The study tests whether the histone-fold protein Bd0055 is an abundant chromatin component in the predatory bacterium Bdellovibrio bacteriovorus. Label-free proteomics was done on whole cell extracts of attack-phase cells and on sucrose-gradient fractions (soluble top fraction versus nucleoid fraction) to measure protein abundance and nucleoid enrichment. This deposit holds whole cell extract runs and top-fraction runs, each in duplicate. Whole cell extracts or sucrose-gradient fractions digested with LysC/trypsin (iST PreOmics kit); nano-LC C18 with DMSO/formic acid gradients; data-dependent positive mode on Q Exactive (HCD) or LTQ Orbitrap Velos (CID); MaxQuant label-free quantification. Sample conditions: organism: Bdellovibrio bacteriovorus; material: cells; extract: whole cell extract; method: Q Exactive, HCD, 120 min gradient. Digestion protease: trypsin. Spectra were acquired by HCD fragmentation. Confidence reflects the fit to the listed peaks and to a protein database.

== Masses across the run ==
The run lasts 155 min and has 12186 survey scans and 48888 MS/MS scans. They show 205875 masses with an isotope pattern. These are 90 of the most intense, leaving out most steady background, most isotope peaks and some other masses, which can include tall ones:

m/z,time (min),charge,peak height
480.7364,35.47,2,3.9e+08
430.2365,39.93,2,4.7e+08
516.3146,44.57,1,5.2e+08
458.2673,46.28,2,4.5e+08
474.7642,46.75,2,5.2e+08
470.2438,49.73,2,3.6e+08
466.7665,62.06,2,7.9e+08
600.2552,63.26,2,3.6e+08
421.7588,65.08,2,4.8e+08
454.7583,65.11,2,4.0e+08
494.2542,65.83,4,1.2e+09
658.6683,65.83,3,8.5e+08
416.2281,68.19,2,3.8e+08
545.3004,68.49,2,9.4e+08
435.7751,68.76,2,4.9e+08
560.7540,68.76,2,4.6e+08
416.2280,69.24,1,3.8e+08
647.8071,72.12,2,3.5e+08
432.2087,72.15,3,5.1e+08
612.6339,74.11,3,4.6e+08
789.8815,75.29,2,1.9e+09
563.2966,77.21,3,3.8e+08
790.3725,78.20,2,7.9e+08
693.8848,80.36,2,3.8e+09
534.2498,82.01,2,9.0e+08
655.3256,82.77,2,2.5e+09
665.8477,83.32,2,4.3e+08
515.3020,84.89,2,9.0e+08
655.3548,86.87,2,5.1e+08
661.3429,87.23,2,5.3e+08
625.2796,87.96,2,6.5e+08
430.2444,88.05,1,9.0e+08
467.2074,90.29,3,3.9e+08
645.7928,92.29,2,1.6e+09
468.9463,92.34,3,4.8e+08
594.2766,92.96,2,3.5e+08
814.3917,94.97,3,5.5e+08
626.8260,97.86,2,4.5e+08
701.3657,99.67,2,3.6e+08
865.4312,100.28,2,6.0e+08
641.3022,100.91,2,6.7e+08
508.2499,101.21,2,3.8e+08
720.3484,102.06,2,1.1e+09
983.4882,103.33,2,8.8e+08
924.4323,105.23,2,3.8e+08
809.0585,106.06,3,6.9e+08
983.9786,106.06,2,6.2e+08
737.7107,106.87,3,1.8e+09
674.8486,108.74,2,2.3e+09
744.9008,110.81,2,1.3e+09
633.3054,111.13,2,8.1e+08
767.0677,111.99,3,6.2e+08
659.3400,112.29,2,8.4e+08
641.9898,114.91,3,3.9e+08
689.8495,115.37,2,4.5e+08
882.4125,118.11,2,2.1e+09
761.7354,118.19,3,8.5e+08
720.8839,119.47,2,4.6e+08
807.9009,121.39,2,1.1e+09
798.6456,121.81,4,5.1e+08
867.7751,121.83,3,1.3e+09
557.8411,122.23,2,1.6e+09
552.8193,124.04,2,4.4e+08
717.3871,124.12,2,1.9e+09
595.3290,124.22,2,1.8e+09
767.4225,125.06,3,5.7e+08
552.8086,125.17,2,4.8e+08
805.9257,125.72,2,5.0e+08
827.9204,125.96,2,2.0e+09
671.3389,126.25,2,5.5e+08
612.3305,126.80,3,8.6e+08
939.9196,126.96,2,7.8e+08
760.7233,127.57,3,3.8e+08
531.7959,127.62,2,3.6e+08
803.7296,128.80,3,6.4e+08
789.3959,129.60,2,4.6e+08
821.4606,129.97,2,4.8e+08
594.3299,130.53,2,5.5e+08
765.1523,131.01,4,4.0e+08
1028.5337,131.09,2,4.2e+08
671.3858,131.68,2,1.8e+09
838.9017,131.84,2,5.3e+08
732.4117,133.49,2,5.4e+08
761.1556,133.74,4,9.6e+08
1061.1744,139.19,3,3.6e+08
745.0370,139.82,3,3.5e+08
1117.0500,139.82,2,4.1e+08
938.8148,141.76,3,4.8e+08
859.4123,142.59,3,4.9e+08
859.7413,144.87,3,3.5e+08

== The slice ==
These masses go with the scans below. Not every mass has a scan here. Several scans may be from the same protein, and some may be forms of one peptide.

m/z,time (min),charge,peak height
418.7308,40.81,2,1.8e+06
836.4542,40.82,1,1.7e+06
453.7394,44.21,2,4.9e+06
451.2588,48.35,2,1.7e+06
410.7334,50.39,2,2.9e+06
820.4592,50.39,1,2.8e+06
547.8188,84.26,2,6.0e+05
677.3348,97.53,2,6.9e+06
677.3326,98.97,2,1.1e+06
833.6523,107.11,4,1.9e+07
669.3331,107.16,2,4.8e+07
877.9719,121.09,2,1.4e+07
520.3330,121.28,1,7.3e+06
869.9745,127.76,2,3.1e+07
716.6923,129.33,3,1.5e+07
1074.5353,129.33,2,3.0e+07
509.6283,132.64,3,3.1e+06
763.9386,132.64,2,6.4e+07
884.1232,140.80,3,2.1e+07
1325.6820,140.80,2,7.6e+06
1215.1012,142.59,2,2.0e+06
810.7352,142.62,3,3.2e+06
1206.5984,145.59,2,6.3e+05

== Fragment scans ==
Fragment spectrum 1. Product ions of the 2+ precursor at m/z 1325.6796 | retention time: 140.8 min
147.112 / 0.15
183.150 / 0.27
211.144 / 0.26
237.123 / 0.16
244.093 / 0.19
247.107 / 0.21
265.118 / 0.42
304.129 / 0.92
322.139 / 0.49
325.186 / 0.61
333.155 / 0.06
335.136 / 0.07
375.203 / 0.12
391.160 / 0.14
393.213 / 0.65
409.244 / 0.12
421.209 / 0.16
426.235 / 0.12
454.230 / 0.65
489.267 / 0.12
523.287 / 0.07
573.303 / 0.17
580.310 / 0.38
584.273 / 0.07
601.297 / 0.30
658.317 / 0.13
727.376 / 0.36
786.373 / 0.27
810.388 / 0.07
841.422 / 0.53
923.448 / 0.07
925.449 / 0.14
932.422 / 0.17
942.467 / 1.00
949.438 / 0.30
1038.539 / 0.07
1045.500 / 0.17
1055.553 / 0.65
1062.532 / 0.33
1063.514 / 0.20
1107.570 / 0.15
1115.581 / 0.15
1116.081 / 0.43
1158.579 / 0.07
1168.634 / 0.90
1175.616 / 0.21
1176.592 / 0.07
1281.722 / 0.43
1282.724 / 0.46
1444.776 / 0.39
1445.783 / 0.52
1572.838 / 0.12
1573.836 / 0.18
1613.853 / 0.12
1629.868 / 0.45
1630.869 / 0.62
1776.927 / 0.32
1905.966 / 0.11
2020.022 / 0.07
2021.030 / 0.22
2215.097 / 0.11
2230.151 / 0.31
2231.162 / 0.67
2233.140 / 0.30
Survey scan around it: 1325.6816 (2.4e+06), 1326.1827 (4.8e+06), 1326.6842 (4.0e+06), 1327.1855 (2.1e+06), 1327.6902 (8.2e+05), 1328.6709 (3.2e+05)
Labelled peaks: 147.112 is y1 | 183.150 is internal PL-28 | 211.144 is internal PL | 237.123 is a2 | 244.093 is internal NE | 247.107 is b2-18 | 265.118 is b2 | 304.129 is b3-18 | 322.139 is b3 | 325.186 is internal PLN | 333.155 is internal FGQ | 335.136 is internal GNY | 391.160 is internal NEF | 393.213 is a4 | 409.244 is y3 | 421.209 is b4 | 454.230 is internal PLNE | 523.287 is y4 | 580.310 is y5 | 601.297 is internal PLNEF | 658.317 is internal PLNEFG | 727.376 is y6 | 841.422 is y7 | 925.449 is y8-17 | 942.467 is y8 | 1055.553 is y9 | 1115.581 is y19(2+) | 1168.634 is y10 | 1281.722 is y11 | 1282.724 is y11 iso1 | 1444.776 is y12 | 1445.783 is y12 iso1 | 1572.838 is y13 | 1573.836 is y13 iso1 | 1629.868 is y14 | 1630.869 is y14 iso1 | 1776.927 is y15 | 1905.966 is y16 | 2020.022 is y17 | 2230.151 is y19 | 2231.162 is y19 iso1
Best candidate: YTGVPLNEFGQYILLTNFGNYVK, probability 0.99
From: AMP nucleosidase (amn, Q6MNL5)

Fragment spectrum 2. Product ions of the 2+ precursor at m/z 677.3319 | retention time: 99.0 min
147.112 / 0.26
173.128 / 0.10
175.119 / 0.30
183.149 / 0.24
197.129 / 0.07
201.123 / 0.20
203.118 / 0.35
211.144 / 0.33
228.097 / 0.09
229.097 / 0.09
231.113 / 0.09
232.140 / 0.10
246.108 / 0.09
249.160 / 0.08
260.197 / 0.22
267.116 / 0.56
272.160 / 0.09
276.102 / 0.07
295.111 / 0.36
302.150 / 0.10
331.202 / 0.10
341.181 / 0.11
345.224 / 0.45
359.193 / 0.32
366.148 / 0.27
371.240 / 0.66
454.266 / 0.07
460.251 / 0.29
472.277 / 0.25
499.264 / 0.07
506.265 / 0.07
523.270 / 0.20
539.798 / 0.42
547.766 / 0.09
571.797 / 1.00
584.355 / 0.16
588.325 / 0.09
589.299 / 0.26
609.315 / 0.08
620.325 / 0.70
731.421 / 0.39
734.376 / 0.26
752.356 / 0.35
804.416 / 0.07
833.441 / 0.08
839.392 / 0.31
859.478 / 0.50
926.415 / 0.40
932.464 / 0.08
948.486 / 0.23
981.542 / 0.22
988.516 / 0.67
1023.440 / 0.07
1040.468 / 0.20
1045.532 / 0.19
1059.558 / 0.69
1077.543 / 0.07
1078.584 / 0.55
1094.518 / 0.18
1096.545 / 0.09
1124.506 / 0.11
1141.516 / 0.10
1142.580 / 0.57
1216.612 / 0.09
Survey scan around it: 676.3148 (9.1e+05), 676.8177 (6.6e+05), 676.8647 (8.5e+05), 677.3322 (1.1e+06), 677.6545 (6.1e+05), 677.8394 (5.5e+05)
Labelled peaks: 175.119 is y1 | 231.113 is b2-64 | 267.116 is a2 | 295.111 is b2 | 302.150 is b3-64 | 366.148 is b3 | 371.240 is y3 | 584.355 is y5 | 731.421 is y6 | 859.478 is y7 | 988.516 is y8 | 1059.558 is y9
Best candidate: M(ox)FAEQFNVPVR, probability 0.99
From: AMP nucleosidase (amn, Q6MNL5)
Another precursor seems to contribute: ISSALIGSC(cam)TNSSYEDIGR/3 at m/z 677.32, with 201.123 is b2 | 232.140 is y2 | 345.224 is y3 | 359.193 is b4 | 460.251 is y4 | 472.277 is b5 | 752.356 is y6 | 839.392 is y7 | 926.415 is y8 | 1040.468 is y9 | 1141.516 is y10

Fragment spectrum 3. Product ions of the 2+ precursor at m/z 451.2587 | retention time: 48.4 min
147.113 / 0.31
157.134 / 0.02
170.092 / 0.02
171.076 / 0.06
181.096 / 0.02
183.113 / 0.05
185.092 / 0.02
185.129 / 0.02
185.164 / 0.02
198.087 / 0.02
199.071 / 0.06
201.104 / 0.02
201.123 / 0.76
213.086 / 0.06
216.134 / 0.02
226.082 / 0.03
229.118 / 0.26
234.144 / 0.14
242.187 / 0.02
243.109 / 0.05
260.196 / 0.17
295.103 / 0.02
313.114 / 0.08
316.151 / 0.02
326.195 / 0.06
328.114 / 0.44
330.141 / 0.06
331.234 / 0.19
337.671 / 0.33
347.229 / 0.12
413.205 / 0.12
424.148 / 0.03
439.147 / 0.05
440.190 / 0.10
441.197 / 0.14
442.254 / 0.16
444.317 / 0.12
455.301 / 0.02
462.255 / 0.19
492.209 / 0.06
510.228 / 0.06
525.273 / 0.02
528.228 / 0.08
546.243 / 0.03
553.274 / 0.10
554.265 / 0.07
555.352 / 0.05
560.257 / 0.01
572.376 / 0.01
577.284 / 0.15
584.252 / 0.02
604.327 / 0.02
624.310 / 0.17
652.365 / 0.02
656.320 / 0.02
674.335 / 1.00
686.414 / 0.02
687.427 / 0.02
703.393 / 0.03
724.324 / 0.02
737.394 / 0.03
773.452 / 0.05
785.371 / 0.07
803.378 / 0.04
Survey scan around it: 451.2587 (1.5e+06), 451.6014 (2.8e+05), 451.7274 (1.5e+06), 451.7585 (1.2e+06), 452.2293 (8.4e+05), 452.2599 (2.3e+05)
Labelled peaks: 147.113 is y1 | 201.123 is y2-17 | 226.082 is b3-17 | 243.109 is b3 | 331.234 is y3 | 442.254 is p-18(2+) | 553.274 is b6-18 | 554.265 is b6-17 | 737.394 is b8-18 | 773.452 is y7
Best candidate: AGNITNLAK, probability 0.25 or QKNAELAK, probability 0.05
From: Export membrane protein (LMANV2_20069, A0AAQ1SN40, Leptospira interrogans), if the peptide is right
Another precursor seems to contribute: VEPDDLSK/2 at m/z 451.73, with 229.118 is b2 | 234.144 is y2 | 347.229 is y3 | 441.197 is b4 | 462.255 is y4 | 577.284 is y5 | 674.335 is y6 | 803.378 is y7

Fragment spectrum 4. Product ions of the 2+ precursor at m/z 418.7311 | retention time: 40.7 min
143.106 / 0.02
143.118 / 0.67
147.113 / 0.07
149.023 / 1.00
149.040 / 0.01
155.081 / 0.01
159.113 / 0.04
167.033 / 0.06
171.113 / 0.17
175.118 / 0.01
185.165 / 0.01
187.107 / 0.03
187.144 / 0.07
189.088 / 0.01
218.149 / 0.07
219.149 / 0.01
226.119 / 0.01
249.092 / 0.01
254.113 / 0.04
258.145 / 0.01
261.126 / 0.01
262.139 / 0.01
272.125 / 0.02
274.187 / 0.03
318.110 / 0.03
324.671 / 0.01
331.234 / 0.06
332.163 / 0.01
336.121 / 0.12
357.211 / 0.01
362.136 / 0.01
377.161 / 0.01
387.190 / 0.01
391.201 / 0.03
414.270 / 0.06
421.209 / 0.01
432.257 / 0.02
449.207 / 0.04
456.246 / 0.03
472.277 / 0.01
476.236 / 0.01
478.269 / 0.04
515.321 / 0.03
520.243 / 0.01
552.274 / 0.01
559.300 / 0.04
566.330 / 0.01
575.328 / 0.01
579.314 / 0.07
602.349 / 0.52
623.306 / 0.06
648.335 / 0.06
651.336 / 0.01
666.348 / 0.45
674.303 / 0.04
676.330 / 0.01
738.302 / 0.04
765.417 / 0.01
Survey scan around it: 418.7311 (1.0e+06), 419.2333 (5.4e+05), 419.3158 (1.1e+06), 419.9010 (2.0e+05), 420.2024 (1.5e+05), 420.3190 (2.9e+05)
Labelled peaks: 143.118 is a2 | 147.113 is y1 | 171.113 is b2 | 218.149 is y2 | 258.145 is b3 | 318.110 is internal STM(ox)-18 | 324.671 is y6-18(2+) | 331.234 is y3 | 332.163 is internal M(ox)IA | 336.121 is internal STM(ox) | 414.270 is y4-64 | 449.207 is internal STM(ox)I | 478.269 is y4 | 515.321 is y5-64 | 579.314 is y5 | 602.349 is y6-64 | 648.335 is y6-18 | 666.348 is y6 | 765.417 is y7
Best candidate: AVSTM(ox)IAK, probability 0.99
From: AMP nucleosidase (amn, Q6MNL5)

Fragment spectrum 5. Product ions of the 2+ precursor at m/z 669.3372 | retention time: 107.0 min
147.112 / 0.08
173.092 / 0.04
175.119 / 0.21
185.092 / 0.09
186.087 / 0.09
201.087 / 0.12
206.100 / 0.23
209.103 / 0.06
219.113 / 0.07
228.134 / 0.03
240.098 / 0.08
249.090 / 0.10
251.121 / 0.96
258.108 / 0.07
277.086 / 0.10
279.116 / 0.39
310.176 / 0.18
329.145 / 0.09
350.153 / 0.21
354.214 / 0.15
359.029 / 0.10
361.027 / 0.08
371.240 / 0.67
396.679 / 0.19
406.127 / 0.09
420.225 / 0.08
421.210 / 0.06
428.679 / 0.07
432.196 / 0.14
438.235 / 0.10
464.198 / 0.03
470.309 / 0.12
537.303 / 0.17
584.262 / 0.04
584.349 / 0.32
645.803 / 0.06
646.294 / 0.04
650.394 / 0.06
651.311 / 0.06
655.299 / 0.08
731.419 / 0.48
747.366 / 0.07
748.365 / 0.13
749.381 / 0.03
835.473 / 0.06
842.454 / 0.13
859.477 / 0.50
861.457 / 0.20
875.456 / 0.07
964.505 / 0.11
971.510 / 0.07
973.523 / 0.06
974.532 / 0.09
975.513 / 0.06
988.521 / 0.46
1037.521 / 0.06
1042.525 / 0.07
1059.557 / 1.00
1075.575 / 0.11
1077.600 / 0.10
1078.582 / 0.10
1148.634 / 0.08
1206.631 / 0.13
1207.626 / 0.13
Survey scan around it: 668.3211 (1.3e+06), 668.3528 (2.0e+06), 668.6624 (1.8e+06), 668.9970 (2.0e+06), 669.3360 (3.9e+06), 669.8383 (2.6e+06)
Against scan 2, this peptide measures about 15.99 Da lighter. The peaks in common include scan 2's y1, y3, y5, y6, y7, y8 and y9. Shifted by that mass: that scan's b2 to 279.116, b3 to 350.153.
Labelled peaks: 173.092 is internal AE-28 | 175.119 is y1 | 201.087 is internal AE | 219.113 is internal FA | 240.098 is internal EQ-18 | 251.121 is a2 | 258.108 is internal EQ | 279.116 is b2 | 329.145 is internal AEQ | 350.153 is b3 | 354.214 is y3-17 | 371.240 is y3 | 470.309 is y4 | 584.349 is y5 | 731.419 is y6 | 842.454 is y7-17 | 859.477 is y7 | 988.521 is y8 | 1042.525 is y9-17 | 1059.557 is y9 | 1206.631 is y10 | 1207.626 is y10 iso1
Best candidate: MFAEQFNVPVR, probability 0.99
From: AMP nucleosidase (amn, Q6MNL5)

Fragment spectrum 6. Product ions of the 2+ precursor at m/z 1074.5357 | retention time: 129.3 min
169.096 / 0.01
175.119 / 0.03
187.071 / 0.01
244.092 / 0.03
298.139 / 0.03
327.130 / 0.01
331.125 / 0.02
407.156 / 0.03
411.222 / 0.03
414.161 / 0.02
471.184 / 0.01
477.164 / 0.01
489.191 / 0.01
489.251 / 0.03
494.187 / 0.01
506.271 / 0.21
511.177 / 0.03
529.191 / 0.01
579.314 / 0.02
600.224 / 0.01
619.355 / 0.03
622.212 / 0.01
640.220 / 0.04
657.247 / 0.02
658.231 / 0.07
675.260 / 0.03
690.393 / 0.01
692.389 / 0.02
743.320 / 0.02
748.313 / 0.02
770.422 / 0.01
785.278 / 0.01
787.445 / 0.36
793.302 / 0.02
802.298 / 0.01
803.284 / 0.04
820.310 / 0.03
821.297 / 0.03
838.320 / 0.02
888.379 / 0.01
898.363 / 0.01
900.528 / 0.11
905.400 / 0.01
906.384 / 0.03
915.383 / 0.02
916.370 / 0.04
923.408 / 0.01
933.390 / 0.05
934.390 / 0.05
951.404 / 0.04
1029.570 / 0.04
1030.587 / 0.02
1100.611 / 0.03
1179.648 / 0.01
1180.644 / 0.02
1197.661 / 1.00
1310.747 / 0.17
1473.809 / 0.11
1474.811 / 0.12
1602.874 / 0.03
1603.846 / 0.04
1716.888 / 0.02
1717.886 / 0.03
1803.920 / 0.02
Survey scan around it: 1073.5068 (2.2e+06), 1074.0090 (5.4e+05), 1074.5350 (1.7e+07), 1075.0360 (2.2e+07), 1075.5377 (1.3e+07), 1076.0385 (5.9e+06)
Labelled peaks: 169.096 is internal PA | 175.119 is y1 | 187.071 is b2 | 244.092 is b3 | 298.139 is internal PAE | 327.130 is b4-18 | 331.125 is internal SNE | 407.156 is internal NEY | 411.222 is internal LPAE | 414.161 is b5-18 | 494.187 is internal SNEY | 506.271 is y4 | 529.191 is b6-17 | 579.314 is internal PAEIPA | 619.355 is y5 | 657.247 is b7-18 | 658.231 is b7-17 | 675.260 is b7 | 690.393 is y6 | 770.422 is y7-17 | 787.445 is y7 | 820.310 is b8-18 | 821.297 is b8-17 | 838.320 is b8 | 900.528 is y8 | 923.408 is a9 | 933.390 is b9-18 | 934.390 is b9-18 iso1 | 951.404 is b9 | 1029.570 is y9 | 1100.611 is y10 | 1179.648 is y11-18 | 1180.644 is y11-17 | 1197.661 is y11 | 1310.747 is y12 | 1473.809 is y13 | 1474.811 is y13 iso1 | 1716.888 is y15 | 1717.886 is y15 iso1 | 1803.920 is y16
Best candidate: GEGTSNEYLPAEIPALPSFR, probability 0.99
From: AMP nucleosidase (amn, Q6MNL5)

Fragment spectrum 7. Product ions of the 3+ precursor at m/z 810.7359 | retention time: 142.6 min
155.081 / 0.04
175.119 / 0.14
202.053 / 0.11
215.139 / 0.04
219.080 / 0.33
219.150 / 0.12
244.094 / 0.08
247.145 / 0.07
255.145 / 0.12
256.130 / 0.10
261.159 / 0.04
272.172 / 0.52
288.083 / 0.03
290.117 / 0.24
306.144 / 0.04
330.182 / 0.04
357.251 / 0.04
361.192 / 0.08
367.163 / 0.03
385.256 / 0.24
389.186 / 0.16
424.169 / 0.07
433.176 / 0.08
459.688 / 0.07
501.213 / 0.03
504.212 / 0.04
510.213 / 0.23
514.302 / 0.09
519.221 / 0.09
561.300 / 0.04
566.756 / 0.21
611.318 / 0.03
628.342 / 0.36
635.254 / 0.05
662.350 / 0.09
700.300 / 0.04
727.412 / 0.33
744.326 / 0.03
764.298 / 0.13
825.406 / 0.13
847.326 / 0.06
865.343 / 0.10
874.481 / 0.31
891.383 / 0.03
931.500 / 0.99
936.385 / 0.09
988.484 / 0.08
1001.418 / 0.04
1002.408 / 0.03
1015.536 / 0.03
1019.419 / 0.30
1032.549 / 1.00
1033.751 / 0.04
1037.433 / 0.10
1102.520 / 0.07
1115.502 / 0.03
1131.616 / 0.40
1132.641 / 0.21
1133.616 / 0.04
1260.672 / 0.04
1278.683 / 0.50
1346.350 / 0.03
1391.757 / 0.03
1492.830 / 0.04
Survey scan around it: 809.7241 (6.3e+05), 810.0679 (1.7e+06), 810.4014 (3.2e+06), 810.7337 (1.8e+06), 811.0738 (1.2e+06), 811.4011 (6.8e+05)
Labelled peaks: 155.081 is b2-64 | 175.119 is y1 | 215.139 is internal TI | 219.080 is b2 | 219.150 is internal FV-28 | 244.094 is internal NE | 247.145 is internal FV | 255.145 is y2-17 | 261.159 is internal IF | 272.172 is y2 | 290.117 is b3 | 306.144 is internal TGF | 361.192 is a4 | 385.256 is y3 | 389.186 is b4 | 433.176 is internal M(ox)AVD | 504.212 is b5 | 514.302 is y4 | 611.318 is y5-17 | 628.342 is y5 | 635.254 is b6 | 700.300 is b7-64 | 727.412 is y6 | 764.298 is b7 | 847.326 is b8-18 | 865.343 is b8 | 874.481 is y7 | 931.500 is y8 | 936.385 is b9 | 1019.419 is b10-18 | 1032.549 is y9 | 1037.433 is b10 | 1131.616 is y10 | 1260.672 is y11-18 | 1278.683 is y11 | 1492.830 is y13
Best candidate: AM(ox)AVDMETATIFVTGFVNEIPR with an M+2 precursor, probability 0.99
From: AMP nucleosidase (amn, Q6MNL5)

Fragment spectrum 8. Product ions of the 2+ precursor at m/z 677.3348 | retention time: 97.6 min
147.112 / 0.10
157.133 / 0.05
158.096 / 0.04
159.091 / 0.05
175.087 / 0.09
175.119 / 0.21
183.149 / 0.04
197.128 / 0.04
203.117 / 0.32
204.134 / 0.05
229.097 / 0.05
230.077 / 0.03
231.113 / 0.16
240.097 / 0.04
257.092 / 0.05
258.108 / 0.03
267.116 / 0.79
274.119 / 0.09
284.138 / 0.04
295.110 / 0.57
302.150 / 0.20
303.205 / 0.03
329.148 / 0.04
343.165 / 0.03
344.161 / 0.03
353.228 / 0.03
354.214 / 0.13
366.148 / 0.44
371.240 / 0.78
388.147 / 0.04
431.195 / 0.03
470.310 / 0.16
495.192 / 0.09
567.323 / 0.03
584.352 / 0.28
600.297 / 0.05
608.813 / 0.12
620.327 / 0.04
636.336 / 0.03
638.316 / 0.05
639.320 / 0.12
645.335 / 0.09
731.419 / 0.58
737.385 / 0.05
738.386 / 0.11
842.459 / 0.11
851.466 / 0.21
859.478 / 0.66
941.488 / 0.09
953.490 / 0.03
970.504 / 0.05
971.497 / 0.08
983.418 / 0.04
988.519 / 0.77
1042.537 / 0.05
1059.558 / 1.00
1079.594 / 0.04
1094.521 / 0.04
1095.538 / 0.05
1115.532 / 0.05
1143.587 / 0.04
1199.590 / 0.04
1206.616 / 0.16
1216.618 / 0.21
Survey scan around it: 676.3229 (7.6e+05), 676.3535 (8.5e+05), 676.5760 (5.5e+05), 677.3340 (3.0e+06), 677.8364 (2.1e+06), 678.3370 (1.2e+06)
Same precursor as scan 2. The peaks in common include scan 2's b3, y1, y3, y5, y6, y7, y8 and y9.
Labelled peaks: 175.119 is y1 | 197.128 is internal VP | 231.113 is b2-64 | 240.097 is internal EQ-18 | 258.108 is internal EQ | 267.116 is a2 | 295.110 is b2 | 302.150 is b3-64 | 329.148 is internal AEQ | 353.228 is y3-18 | 354.214 is y3-17 | 366.148 is b3 | 371.240 is y3 | 431.195 is b4-64 | 470.310 is y4 | 495.192 is b4 | 567.323 is y5-17 | 584.352 is y5 | 645.335 is p-64(2+) | 731.419 is y6 | 842.459 is y7-17 | 859.478 is y7 | 970.504 is y8-18 | 971.497 is y8-17 | 983.418 is b8 | 988.519 is y8 | 1042.537 is y9-17 | 1059.558 is y9 | 1206.616 is y10
Best candidate: M(ox)FAEQFNVPVR, probability 0.99
From: AMP nucleosidase (amn, Q6MNL5)

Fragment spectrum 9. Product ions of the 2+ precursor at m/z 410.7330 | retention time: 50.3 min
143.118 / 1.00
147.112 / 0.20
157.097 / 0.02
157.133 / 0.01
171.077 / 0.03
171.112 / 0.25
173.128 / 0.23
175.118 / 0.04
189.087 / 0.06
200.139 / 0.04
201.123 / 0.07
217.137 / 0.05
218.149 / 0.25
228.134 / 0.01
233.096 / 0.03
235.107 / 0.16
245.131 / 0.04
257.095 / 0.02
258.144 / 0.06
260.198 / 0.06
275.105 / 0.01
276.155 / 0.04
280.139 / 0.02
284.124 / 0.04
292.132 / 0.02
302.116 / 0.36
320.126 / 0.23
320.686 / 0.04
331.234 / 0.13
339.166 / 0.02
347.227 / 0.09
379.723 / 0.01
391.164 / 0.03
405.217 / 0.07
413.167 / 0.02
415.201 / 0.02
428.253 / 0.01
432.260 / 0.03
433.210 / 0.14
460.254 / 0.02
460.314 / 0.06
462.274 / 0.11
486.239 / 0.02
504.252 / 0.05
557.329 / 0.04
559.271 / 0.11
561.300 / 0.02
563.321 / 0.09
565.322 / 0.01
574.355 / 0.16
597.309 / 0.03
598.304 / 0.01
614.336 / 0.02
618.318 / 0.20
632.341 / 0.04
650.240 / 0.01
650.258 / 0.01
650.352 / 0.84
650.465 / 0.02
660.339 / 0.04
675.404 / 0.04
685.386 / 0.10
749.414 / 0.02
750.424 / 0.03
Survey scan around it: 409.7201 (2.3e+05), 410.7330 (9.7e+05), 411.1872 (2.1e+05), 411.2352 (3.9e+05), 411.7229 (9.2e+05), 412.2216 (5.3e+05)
Against scan 4, this peptide measures about 16.00 Da lighter. The peaks in common include that scan's b2, b3, y1, y2 and y3. Shifted by that mass: that scan's y4 to 462.274, y5 to 563.321, y6 to 650.352, y7 to 749.414.
Labelled peaks: 143.118 is a2 | 147.112 is y1 | 171.077 is internal ST-18 | 171.112 is b2 | 189.087 is internal ST | 200.139 is y2-18 | 201.123 is y2-17 | 217.137 is internal MI-28 | 218.149 is y2 | 233.096 is internal TM | 245.131 is internal MI | 258.144 is b3 | 302.116 is internal STM-18 | 320.126 is internal STM | 331.234 is y3 | 433.210 is internal STMI | 462.274 is y4 | 563.321 is y5 | 632.341 is y6-18 | 650.352 is y6 | 749.414 is y7
Best candidate: AVSTMIAK, probability 0.99
From: AMP nucleosidase (amn, Q6MNL5)

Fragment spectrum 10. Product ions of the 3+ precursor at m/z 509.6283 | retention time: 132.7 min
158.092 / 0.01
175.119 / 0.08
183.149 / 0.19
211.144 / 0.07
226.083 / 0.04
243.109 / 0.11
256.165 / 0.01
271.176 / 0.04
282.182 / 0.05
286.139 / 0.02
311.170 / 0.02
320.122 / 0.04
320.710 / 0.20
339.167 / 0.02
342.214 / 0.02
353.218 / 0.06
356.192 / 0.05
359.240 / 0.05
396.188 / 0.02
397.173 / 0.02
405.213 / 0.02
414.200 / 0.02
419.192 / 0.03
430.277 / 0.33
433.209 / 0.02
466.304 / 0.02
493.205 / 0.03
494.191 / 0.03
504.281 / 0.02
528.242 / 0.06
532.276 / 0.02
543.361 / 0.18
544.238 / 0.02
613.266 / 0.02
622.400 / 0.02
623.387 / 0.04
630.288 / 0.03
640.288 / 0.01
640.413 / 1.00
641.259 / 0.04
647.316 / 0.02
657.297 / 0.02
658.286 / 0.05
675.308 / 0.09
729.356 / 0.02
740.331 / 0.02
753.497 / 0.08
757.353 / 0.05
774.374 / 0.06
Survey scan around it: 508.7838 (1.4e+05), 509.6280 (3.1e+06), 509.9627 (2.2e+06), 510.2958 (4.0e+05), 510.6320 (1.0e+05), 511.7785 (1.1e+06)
Labelled peaks: 158.092 is y1-17 | 175.119 is y1 | 183.149 is internal LP-28 | 211.144 is internal LP | 226.083 is b2-17 | 243.109 is b2 | 256.165 is internal IAA | 271.176 is y2-17 | 282.182 is internal PIA | 286.139 is internal LGD | 320.122 is internal GDF | 320.710 is y6(2+) | 339.167 is b3-17 | 342.214 is y3-17 | 353.218 is internal PIAA | 356.192 is b3 | 359.240 is y3 | 396.188 is b4-17 | 414.200 is internal QLGD | 419.192 is internal GDFV | 430.277 is y4 | 433.209 is internal LGDF | 466.304 is internal PIAAI | 528.242 is b5 | 543.361 is y5 | 623.387 is y6-17 | 640.413 is y6 | 647.316 is a6 | 657.297 is b6-18 | 658.286 is b6-17 | 675.308 is b6 | 753.497 is y7 | 757.353 is b7-17 | 774.374 is b7
Best candidate: NQLGDFVLPIAAIR, probability 0.99
From: AMP nucleosidase (amn, Q6MNL5)

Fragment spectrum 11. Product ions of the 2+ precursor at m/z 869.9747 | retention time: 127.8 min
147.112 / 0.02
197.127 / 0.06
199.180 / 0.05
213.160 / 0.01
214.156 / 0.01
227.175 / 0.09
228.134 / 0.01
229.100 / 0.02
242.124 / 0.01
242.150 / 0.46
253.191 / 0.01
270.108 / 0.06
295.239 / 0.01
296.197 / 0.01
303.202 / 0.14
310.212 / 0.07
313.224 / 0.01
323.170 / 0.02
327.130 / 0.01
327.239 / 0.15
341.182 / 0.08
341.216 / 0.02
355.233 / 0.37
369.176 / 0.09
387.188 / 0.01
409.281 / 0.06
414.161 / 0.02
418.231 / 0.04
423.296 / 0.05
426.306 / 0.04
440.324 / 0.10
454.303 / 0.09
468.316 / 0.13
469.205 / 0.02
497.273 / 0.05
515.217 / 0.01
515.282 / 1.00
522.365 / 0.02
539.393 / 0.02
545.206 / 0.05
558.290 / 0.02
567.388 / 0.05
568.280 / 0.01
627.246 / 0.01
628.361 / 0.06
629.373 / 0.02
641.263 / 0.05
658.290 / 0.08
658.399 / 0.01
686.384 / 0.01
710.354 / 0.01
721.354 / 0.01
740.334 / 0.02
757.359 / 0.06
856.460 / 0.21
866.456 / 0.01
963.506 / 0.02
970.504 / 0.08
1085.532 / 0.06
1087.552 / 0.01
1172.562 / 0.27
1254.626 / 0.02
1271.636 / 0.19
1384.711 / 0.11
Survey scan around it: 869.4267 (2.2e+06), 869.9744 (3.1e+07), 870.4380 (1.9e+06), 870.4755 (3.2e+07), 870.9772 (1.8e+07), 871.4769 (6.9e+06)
Labelled peaks: 147.112 is y1 | 199.180 is internal LL-28 | 213.160 is internal LV | 214.156 is a3 | 227.175 is internal LL | 229.100 is internal PM | 242.150 is b3 | 270.108 is internal PDG | 303.202 is y3 | 327.130 is internal DNP | 327.239 is a4 | 355.233 is b4 | 369.176 is internal PDGV | 414.161 is internal SDNP | 418.231 is y4 | 440.324 is a5 | 468.316 is b5 | 497.273 is y5-18 | 515.282 is y5 | 539.393 is a6 | 567.388 is b6 | 628.361 is y6 | 856.460 is y8 | 866.456 is b9-17 | 963.506 is b10-17 | 970.504 is y9 | 1085.532 is y10 | 1172.562 is y11 | 1271.636 is y12 | 1384.711 is y13
Best candidate: GALLLVSDNPMIPDGVK, probability 0.99
From: AMP nucleosidase (amn, Q6MNL5)

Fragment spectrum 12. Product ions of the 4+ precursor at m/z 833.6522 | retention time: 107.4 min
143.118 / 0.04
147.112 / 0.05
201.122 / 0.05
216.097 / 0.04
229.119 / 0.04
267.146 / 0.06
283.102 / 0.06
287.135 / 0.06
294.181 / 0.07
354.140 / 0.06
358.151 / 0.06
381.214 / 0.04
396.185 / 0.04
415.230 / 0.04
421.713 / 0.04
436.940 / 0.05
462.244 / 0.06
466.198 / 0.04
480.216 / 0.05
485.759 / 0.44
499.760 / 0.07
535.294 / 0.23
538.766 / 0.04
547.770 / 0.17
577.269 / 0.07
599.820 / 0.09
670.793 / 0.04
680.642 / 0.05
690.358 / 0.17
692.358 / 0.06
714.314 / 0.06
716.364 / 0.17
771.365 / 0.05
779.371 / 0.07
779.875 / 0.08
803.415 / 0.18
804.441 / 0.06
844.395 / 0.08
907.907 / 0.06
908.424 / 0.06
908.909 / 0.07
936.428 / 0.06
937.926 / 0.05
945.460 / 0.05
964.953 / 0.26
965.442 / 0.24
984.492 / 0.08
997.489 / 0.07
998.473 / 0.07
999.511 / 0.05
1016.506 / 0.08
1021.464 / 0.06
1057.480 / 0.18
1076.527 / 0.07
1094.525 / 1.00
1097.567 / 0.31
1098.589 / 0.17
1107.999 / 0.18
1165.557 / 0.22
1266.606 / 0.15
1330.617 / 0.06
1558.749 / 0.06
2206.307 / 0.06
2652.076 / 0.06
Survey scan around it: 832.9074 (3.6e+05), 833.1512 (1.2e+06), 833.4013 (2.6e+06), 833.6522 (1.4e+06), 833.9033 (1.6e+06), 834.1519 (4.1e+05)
Labelled peaks: no ion series assigned
Best candidate: no reliable match

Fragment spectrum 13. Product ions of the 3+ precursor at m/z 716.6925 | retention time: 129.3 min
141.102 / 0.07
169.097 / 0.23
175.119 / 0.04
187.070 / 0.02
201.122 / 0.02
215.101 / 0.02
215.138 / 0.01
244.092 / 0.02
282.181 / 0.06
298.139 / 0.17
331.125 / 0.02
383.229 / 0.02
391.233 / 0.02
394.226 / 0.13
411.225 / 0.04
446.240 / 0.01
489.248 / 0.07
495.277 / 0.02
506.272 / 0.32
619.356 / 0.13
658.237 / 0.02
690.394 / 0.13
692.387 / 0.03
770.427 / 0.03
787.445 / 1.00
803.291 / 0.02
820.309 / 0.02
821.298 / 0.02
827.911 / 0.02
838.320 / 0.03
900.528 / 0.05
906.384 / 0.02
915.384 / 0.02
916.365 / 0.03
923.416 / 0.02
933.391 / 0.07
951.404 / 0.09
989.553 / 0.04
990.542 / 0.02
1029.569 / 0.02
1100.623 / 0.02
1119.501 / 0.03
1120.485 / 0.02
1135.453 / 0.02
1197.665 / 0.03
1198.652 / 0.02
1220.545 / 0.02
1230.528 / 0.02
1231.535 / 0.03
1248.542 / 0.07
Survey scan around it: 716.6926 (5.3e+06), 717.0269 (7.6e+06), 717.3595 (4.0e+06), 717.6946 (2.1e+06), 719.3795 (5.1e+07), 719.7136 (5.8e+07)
Same neutral mass as scan 6, at another charge and at about the same time. Recurring here: scan 6's y1, y4, y5, y6, y7, y8, y9 and y11.
Labelled peaks: 141.102 is internal PA-28 | 169.097 is internal PA | 175.119 is y1 | 187.070 is b2 | 244.092 is b3 | 282.181 is internal LPA | 298.139 is internal PAE | 331.125 is internal SNE | 394.226 is y7(2+) | 411.225 is internal LPAE | 489.248 is y4-17 | 506.272 is y4 | 619.356 is y5 | 658.237 is b7-17 | 690.394 is y6 | 770.427 is y7-17 | 787.445 is y7 | 820.309 is b8-18 | 821.298 is b8-17 | 838.320 is b8 | 900.528 is y8 | 923.416 is a9 | 933.391 is b9-18 | 951.404 is b9 | 1029.569 is y9 | 1119.501 is b11 | 1197.665 is y11 | 1220.545 is a12 | 1230.528 is b12-18 | 1231.535 is b12-18 iso1 | 1248.542 is b12
Best candidate: GEGTSNEYLPAEIPALPSFR, probability 0.99
From: AMP nucleosidase (amn, Q6MNL5)

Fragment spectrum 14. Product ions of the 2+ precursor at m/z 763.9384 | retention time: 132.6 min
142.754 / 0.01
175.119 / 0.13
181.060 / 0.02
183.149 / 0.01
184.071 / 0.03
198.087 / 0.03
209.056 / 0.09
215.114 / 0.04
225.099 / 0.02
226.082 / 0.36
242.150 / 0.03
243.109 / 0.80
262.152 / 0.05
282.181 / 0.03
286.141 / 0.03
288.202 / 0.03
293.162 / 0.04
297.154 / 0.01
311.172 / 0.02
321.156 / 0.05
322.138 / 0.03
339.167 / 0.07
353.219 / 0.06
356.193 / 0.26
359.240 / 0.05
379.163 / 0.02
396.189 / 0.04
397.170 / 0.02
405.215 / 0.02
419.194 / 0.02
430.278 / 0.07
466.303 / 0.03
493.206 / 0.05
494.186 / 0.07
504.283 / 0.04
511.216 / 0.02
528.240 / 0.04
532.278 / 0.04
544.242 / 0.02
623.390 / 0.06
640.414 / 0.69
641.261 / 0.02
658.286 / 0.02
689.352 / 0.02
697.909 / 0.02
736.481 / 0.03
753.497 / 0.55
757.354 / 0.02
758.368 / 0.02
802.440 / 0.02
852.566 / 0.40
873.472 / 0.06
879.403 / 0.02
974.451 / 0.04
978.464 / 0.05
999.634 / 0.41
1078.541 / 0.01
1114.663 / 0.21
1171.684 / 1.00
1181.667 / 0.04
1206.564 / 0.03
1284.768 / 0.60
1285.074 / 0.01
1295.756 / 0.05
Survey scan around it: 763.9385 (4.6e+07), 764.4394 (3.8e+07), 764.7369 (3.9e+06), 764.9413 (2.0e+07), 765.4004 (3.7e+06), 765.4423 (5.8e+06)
Same neutral mass as scan 10, at another charge and at about the same time. Recurring here: scan 10's b2, b3, b5, y1, y3, y4, y6 and y7.
Labelled peaks: 175.119 is y1 | 215.114 is a2 | 225.099 is b2-18 | 226.082 is b2-17 | 242.150 is internal QL | 243.109 is b2 | 282.181 is internal PIA | 286.141 is internal LGD | 288.202 is y2 | 339.167 is b3-17 | 353.219 is internal PIAA | 356.193 is b3 | 359.240 is y3 | 396.189 is b4-17 | 419.194 is internal GDFV | 430.278 is y4 | 466.303 is internal PIAAI | 511.216 is b5-17 | 528.240 is b5 | 623.390 is y6-17 | 640.414 is y6 | 658.286 is b6-17 | 697.909 is y13-18(2+) | 753.497 is y7 | 757.354 is b7-17 | 852.566 is y8 | 999.634 is y9 | 1114.663 is y10 | 1171.684 is y11 | 1284.768 is y12
Best candidate: NQLGDFVLPIAAIR, probability 0.99
From: AMP nucleosidase (amn, Q6MNL5)

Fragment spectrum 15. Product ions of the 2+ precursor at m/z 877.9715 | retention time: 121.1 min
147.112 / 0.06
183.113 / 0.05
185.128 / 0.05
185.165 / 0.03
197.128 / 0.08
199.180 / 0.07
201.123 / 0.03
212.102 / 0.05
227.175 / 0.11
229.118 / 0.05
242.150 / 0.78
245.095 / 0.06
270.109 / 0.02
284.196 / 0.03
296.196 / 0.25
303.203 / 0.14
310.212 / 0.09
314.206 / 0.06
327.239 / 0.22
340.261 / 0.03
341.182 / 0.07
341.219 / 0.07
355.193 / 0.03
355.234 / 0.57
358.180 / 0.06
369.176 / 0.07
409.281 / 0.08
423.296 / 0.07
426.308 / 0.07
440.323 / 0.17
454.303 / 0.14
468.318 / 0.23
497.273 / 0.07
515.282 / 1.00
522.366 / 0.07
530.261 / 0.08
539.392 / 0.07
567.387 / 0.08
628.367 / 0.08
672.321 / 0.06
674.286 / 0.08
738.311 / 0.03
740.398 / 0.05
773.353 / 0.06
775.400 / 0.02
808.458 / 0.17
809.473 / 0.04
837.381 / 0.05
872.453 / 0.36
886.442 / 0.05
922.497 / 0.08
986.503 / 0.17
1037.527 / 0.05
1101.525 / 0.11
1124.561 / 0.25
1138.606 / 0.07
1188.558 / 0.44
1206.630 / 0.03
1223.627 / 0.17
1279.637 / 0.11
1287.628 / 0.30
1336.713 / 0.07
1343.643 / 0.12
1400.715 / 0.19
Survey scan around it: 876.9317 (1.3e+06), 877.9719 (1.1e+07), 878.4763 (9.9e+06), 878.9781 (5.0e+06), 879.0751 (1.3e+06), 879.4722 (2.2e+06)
Relative to scan 11, this peptide measures about 15.99 Da heavier. The peaks in common include scan 11's b3, b4, b5, b6, y1, y3, y5 and y6. Moved by the same mass: scan 11's y8 to 872.453, y9 to 986.503, y10 to 1101.525, y11 to 1188.558, y12 to 1287.628.
Labelled peaks: 147.112 is y1 | 185.128 is internal AL | 199.180 is internal LL-28 | 212.102 is internal NP | 227.175 is internal LL | 242.150 is b3 | 245.095 is internal PM(ox) | 270.109 is internal PDG | 303.203 is y3 | 327.239 is a4 | 340.261 is internal LLL | 355.234 is b4 | 358.180 is internal PM(ox)I | 369.176 is internal PDGV | 440.323 is a5 | 468.318 is b5 | 497.273 is y5-18 | 515.282 is y5 | 539.392 is a6 | 567.387 is b6 | 628.367 is y6 | 775.400 is y7 | 808.458 is y8-64 | 872.453 is y8 | 922.497 is y9-64 | 986.503 is y9 | 1037.527 is y10-64 | 1101.525 is y10 | 1124.561 is y11-64 | 1188.558 is y11 | 1223.627 is b12-17 | 1287.628 is y12 | 1336.713 is y13-64 | 1400.715 is y13
Best candidate: GALLLVSDNPM(ox)IPDGVK, probability 0.99
From: AMP nucleosidase (amn, Q6MNL5)

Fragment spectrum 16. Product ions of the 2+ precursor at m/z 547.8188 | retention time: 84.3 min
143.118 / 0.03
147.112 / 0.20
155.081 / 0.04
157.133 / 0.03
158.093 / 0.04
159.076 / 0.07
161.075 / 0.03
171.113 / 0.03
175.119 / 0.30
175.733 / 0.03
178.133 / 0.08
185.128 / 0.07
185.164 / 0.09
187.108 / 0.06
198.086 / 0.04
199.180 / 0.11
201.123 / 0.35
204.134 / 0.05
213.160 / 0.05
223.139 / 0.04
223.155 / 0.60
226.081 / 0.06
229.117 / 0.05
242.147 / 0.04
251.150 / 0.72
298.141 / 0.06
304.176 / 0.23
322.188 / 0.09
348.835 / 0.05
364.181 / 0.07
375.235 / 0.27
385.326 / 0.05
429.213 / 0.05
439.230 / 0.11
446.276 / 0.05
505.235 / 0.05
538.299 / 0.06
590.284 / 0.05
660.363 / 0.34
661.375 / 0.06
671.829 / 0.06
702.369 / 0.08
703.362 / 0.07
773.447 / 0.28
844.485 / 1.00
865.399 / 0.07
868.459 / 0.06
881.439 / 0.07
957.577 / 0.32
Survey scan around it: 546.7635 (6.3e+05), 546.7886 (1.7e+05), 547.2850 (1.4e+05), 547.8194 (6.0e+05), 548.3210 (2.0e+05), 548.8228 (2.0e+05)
Labelled peaks: 143.118 is internal IG-28 | 157.133 is internal LA-28 | 158.093 is y1-17 | 171.113 is internal IG | 175.119 is y1 | 185.128 is internal LA | 201.123 is internal SL | 223.155 is a2 | 229.117 is internal ID | 251.150 is b2 | 304.176 is b3-18 | 322.188 is b3 | 375.235 is y3 | 660.363 is y6 | 773.447 is y7 | 844.485 is y8 | 957.577 is y9
Best candidate: HLAIGIDSLR, probability 0.99
From: AMP nucleosidase (amn, Q6MNL5)

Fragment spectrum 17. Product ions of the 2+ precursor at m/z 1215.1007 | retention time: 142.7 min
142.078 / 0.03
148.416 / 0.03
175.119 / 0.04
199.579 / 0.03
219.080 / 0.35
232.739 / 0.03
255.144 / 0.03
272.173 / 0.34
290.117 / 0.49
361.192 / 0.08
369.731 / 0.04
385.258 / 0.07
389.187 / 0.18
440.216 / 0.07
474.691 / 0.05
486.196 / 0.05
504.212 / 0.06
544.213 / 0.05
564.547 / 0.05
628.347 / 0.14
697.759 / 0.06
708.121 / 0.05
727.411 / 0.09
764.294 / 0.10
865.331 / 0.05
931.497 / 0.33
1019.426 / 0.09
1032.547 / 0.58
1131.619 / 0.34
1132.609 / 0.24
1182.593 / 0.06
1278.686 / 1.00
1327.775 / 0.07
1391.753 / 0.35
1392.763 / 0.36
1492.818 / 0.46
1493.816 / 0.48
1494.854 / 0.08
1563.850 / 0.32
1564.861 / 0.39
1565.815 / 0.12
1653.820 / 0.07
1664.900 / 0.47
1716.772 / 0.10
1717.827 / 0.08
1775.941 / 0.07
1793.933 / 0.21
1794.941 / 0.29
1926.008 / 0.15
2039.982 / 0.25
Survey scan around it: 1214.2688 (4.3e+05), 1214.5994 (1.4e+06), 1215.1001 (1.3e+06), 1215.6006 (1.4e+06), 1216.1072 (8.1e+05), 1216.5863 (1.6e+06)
Labelled peaks: 175.119 is y1 | 219.080 is b2 | 255.144 is y2-17 | 272.173 is y2 | 290.117 is b3 | 361.192 is a4 | 385.258 is y3 | 389.187 is b4 | 440.216 is b5-64 | 486.196 is b5-18 | 504.212 is b5 | 628.347 is y5 | 727.411 is y6 | 764.294 is b7 | 865.331 is b8 | 931.497 is y8 | 1019.426 is b10-18 | 1032.547 is y9 | 1131.619 is y10 | 1182.593 is p-64(2+) | 1278.686 is y11 | 1391.753 is y12 | 1392.763 is y12 iso1 | 1492.818 is y13 | 1493.816 is y13 iso1 | 1563.850 is y14 | 1564.861 is y14 iso1 | 1664.900 is y15 | 1775.941 is y16-18 | 1793.933 is y16 | 1794.941 is y16 iso1 | 2039.982 is y18
Best candidate: AM(ox)AVDMETATIFVTGFVNEIPR with an M+1 precursor, probability 0.99
From: AMP nucleosidase (amn, Q6MNL5)

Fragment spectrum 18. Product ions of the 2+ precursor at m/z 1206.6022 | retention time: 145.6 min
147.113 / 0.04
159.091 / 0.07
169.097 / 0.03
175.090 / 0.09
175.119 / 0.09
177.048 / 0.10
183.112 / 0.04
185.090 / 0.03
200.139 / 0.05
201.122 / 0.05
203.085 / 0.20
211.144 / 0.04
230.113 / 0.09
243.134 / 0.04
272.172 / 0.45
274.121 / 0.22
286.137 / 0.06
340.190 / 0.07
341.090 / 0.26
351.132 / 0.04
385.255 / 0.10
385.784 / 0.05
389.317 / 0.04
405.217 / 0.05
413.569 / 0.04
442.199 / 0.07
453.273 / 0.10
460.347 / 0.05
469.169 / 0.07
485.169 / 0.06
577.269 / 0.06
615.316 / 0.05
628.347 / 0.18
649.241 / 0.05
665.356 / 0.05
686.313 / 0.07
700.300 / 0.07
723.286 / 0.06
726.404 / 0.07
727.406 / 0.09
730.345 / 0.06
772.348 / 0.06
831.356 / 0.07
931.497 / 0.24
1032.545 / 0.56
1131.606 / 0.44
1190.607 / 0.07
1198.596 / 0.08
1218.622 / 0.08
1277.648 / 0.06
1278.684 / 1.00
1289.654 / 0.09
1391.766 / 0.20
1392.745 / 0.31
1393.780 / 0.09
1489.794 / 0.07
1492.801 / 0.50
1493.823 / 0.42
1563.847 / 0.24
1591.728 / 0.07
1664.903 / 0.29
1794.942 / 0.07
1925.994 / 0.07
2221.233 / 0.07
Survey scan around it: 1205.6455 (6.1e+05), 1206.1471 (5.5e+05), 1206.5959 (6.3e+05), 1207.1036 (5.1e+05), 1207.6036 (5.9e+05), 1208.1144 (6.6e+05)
Labelled peaks: 175.090 is a2 | 175.119 is y1 | 183.112 is internal VT-18 | 201.122 is internal VT | 203.085 is b2 | 211.144 is internal IP | 243.134 is internal EI | 272.172 is y2 | 274.121 is b3 | 286.137 is internal AVD | 385.255 is y3 | 628.347 is y5 | 727.406 is y6 | 931.497 is y8 | 1032.545 is y9 | 1131.606 is y10 | 1278.684 is y11 | 1391.766 is y12 | 1492.801 is y13 | 1563.847 is y14 | 1664.903 is y15
Best candidate: AMAVDMETATIFVTGFVNEIPR, probability 0.99
From: AMP nucleosidase (amn, Q6MNL5)

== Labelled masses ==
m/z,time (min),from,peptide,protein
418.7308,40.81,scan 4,AVSTM(ox)IAK,amn
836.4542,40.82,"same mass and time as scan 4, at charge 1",AVSTM(ox)IAK,amn
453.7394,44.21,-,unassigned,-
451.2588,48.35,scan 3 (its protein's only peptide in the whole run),AGNITNLAK (only a guess),"Export membrane protein (A0AAQ1SN40), if the peptide is right (rests on one peptide)"
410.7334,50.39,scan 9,AVSTMIAK,amn
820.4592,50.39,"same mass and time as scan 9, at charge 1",AVSTMIAK,amn
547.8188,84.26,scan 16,HLAIGIDSLR,amn
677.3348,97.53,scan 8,M(ox)FAEQFNVPVR,amn
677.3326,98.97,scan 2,M(ox)FAEQFNVPVR,amn
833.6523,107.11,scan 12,unassigned,-
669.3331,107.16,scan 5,MFAEQFNVPVR,amn
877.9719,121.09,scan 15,GALLLVSDNPM(ox)IPDGVK,amn
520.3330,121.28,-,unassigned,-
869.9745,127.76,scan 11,GALLLVSDNPMIPDGVK,amn
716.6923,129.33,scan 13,GEGTSNEYLPAEIPALPSFR,amn
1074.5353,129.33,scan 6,GEGTSNEYLPAEIPALPSFR,amn
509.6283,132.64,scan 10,NQLGDFVLPIAAIR,amn
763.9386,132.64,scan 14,NQLGDFVLPIAAIR,amn
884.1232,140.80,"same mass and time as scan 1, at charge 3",YTGVPLNEFGQYILLTNFGNYVK,amn
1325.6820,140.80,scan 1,YTGVPLNEFGQYILLTNFGNYVK,amn
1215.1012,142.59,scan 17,AM(ox)AVDMETATIFVTGFVNEIPR with an M+1 precursor,amn
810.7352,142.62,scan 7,AM(ox)AVDMETATIFVTGFVNEIPR with an M+2 precursor,amn
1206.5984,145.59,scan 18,AMAVDMETATIFVTGFVNEIPR,amn

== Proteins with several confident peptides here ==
- Scans 1, 2, 4, 5, 6, 7, 8, 9, 10, 11, 13, 14, 15, 16, 17 and 18: 8 peptides of AMP nucleosidase (amn, Q6MNL5). These scans cover residues 15-48, 102-135, 139-146, 179-217 and 233-242 of its 257 residues.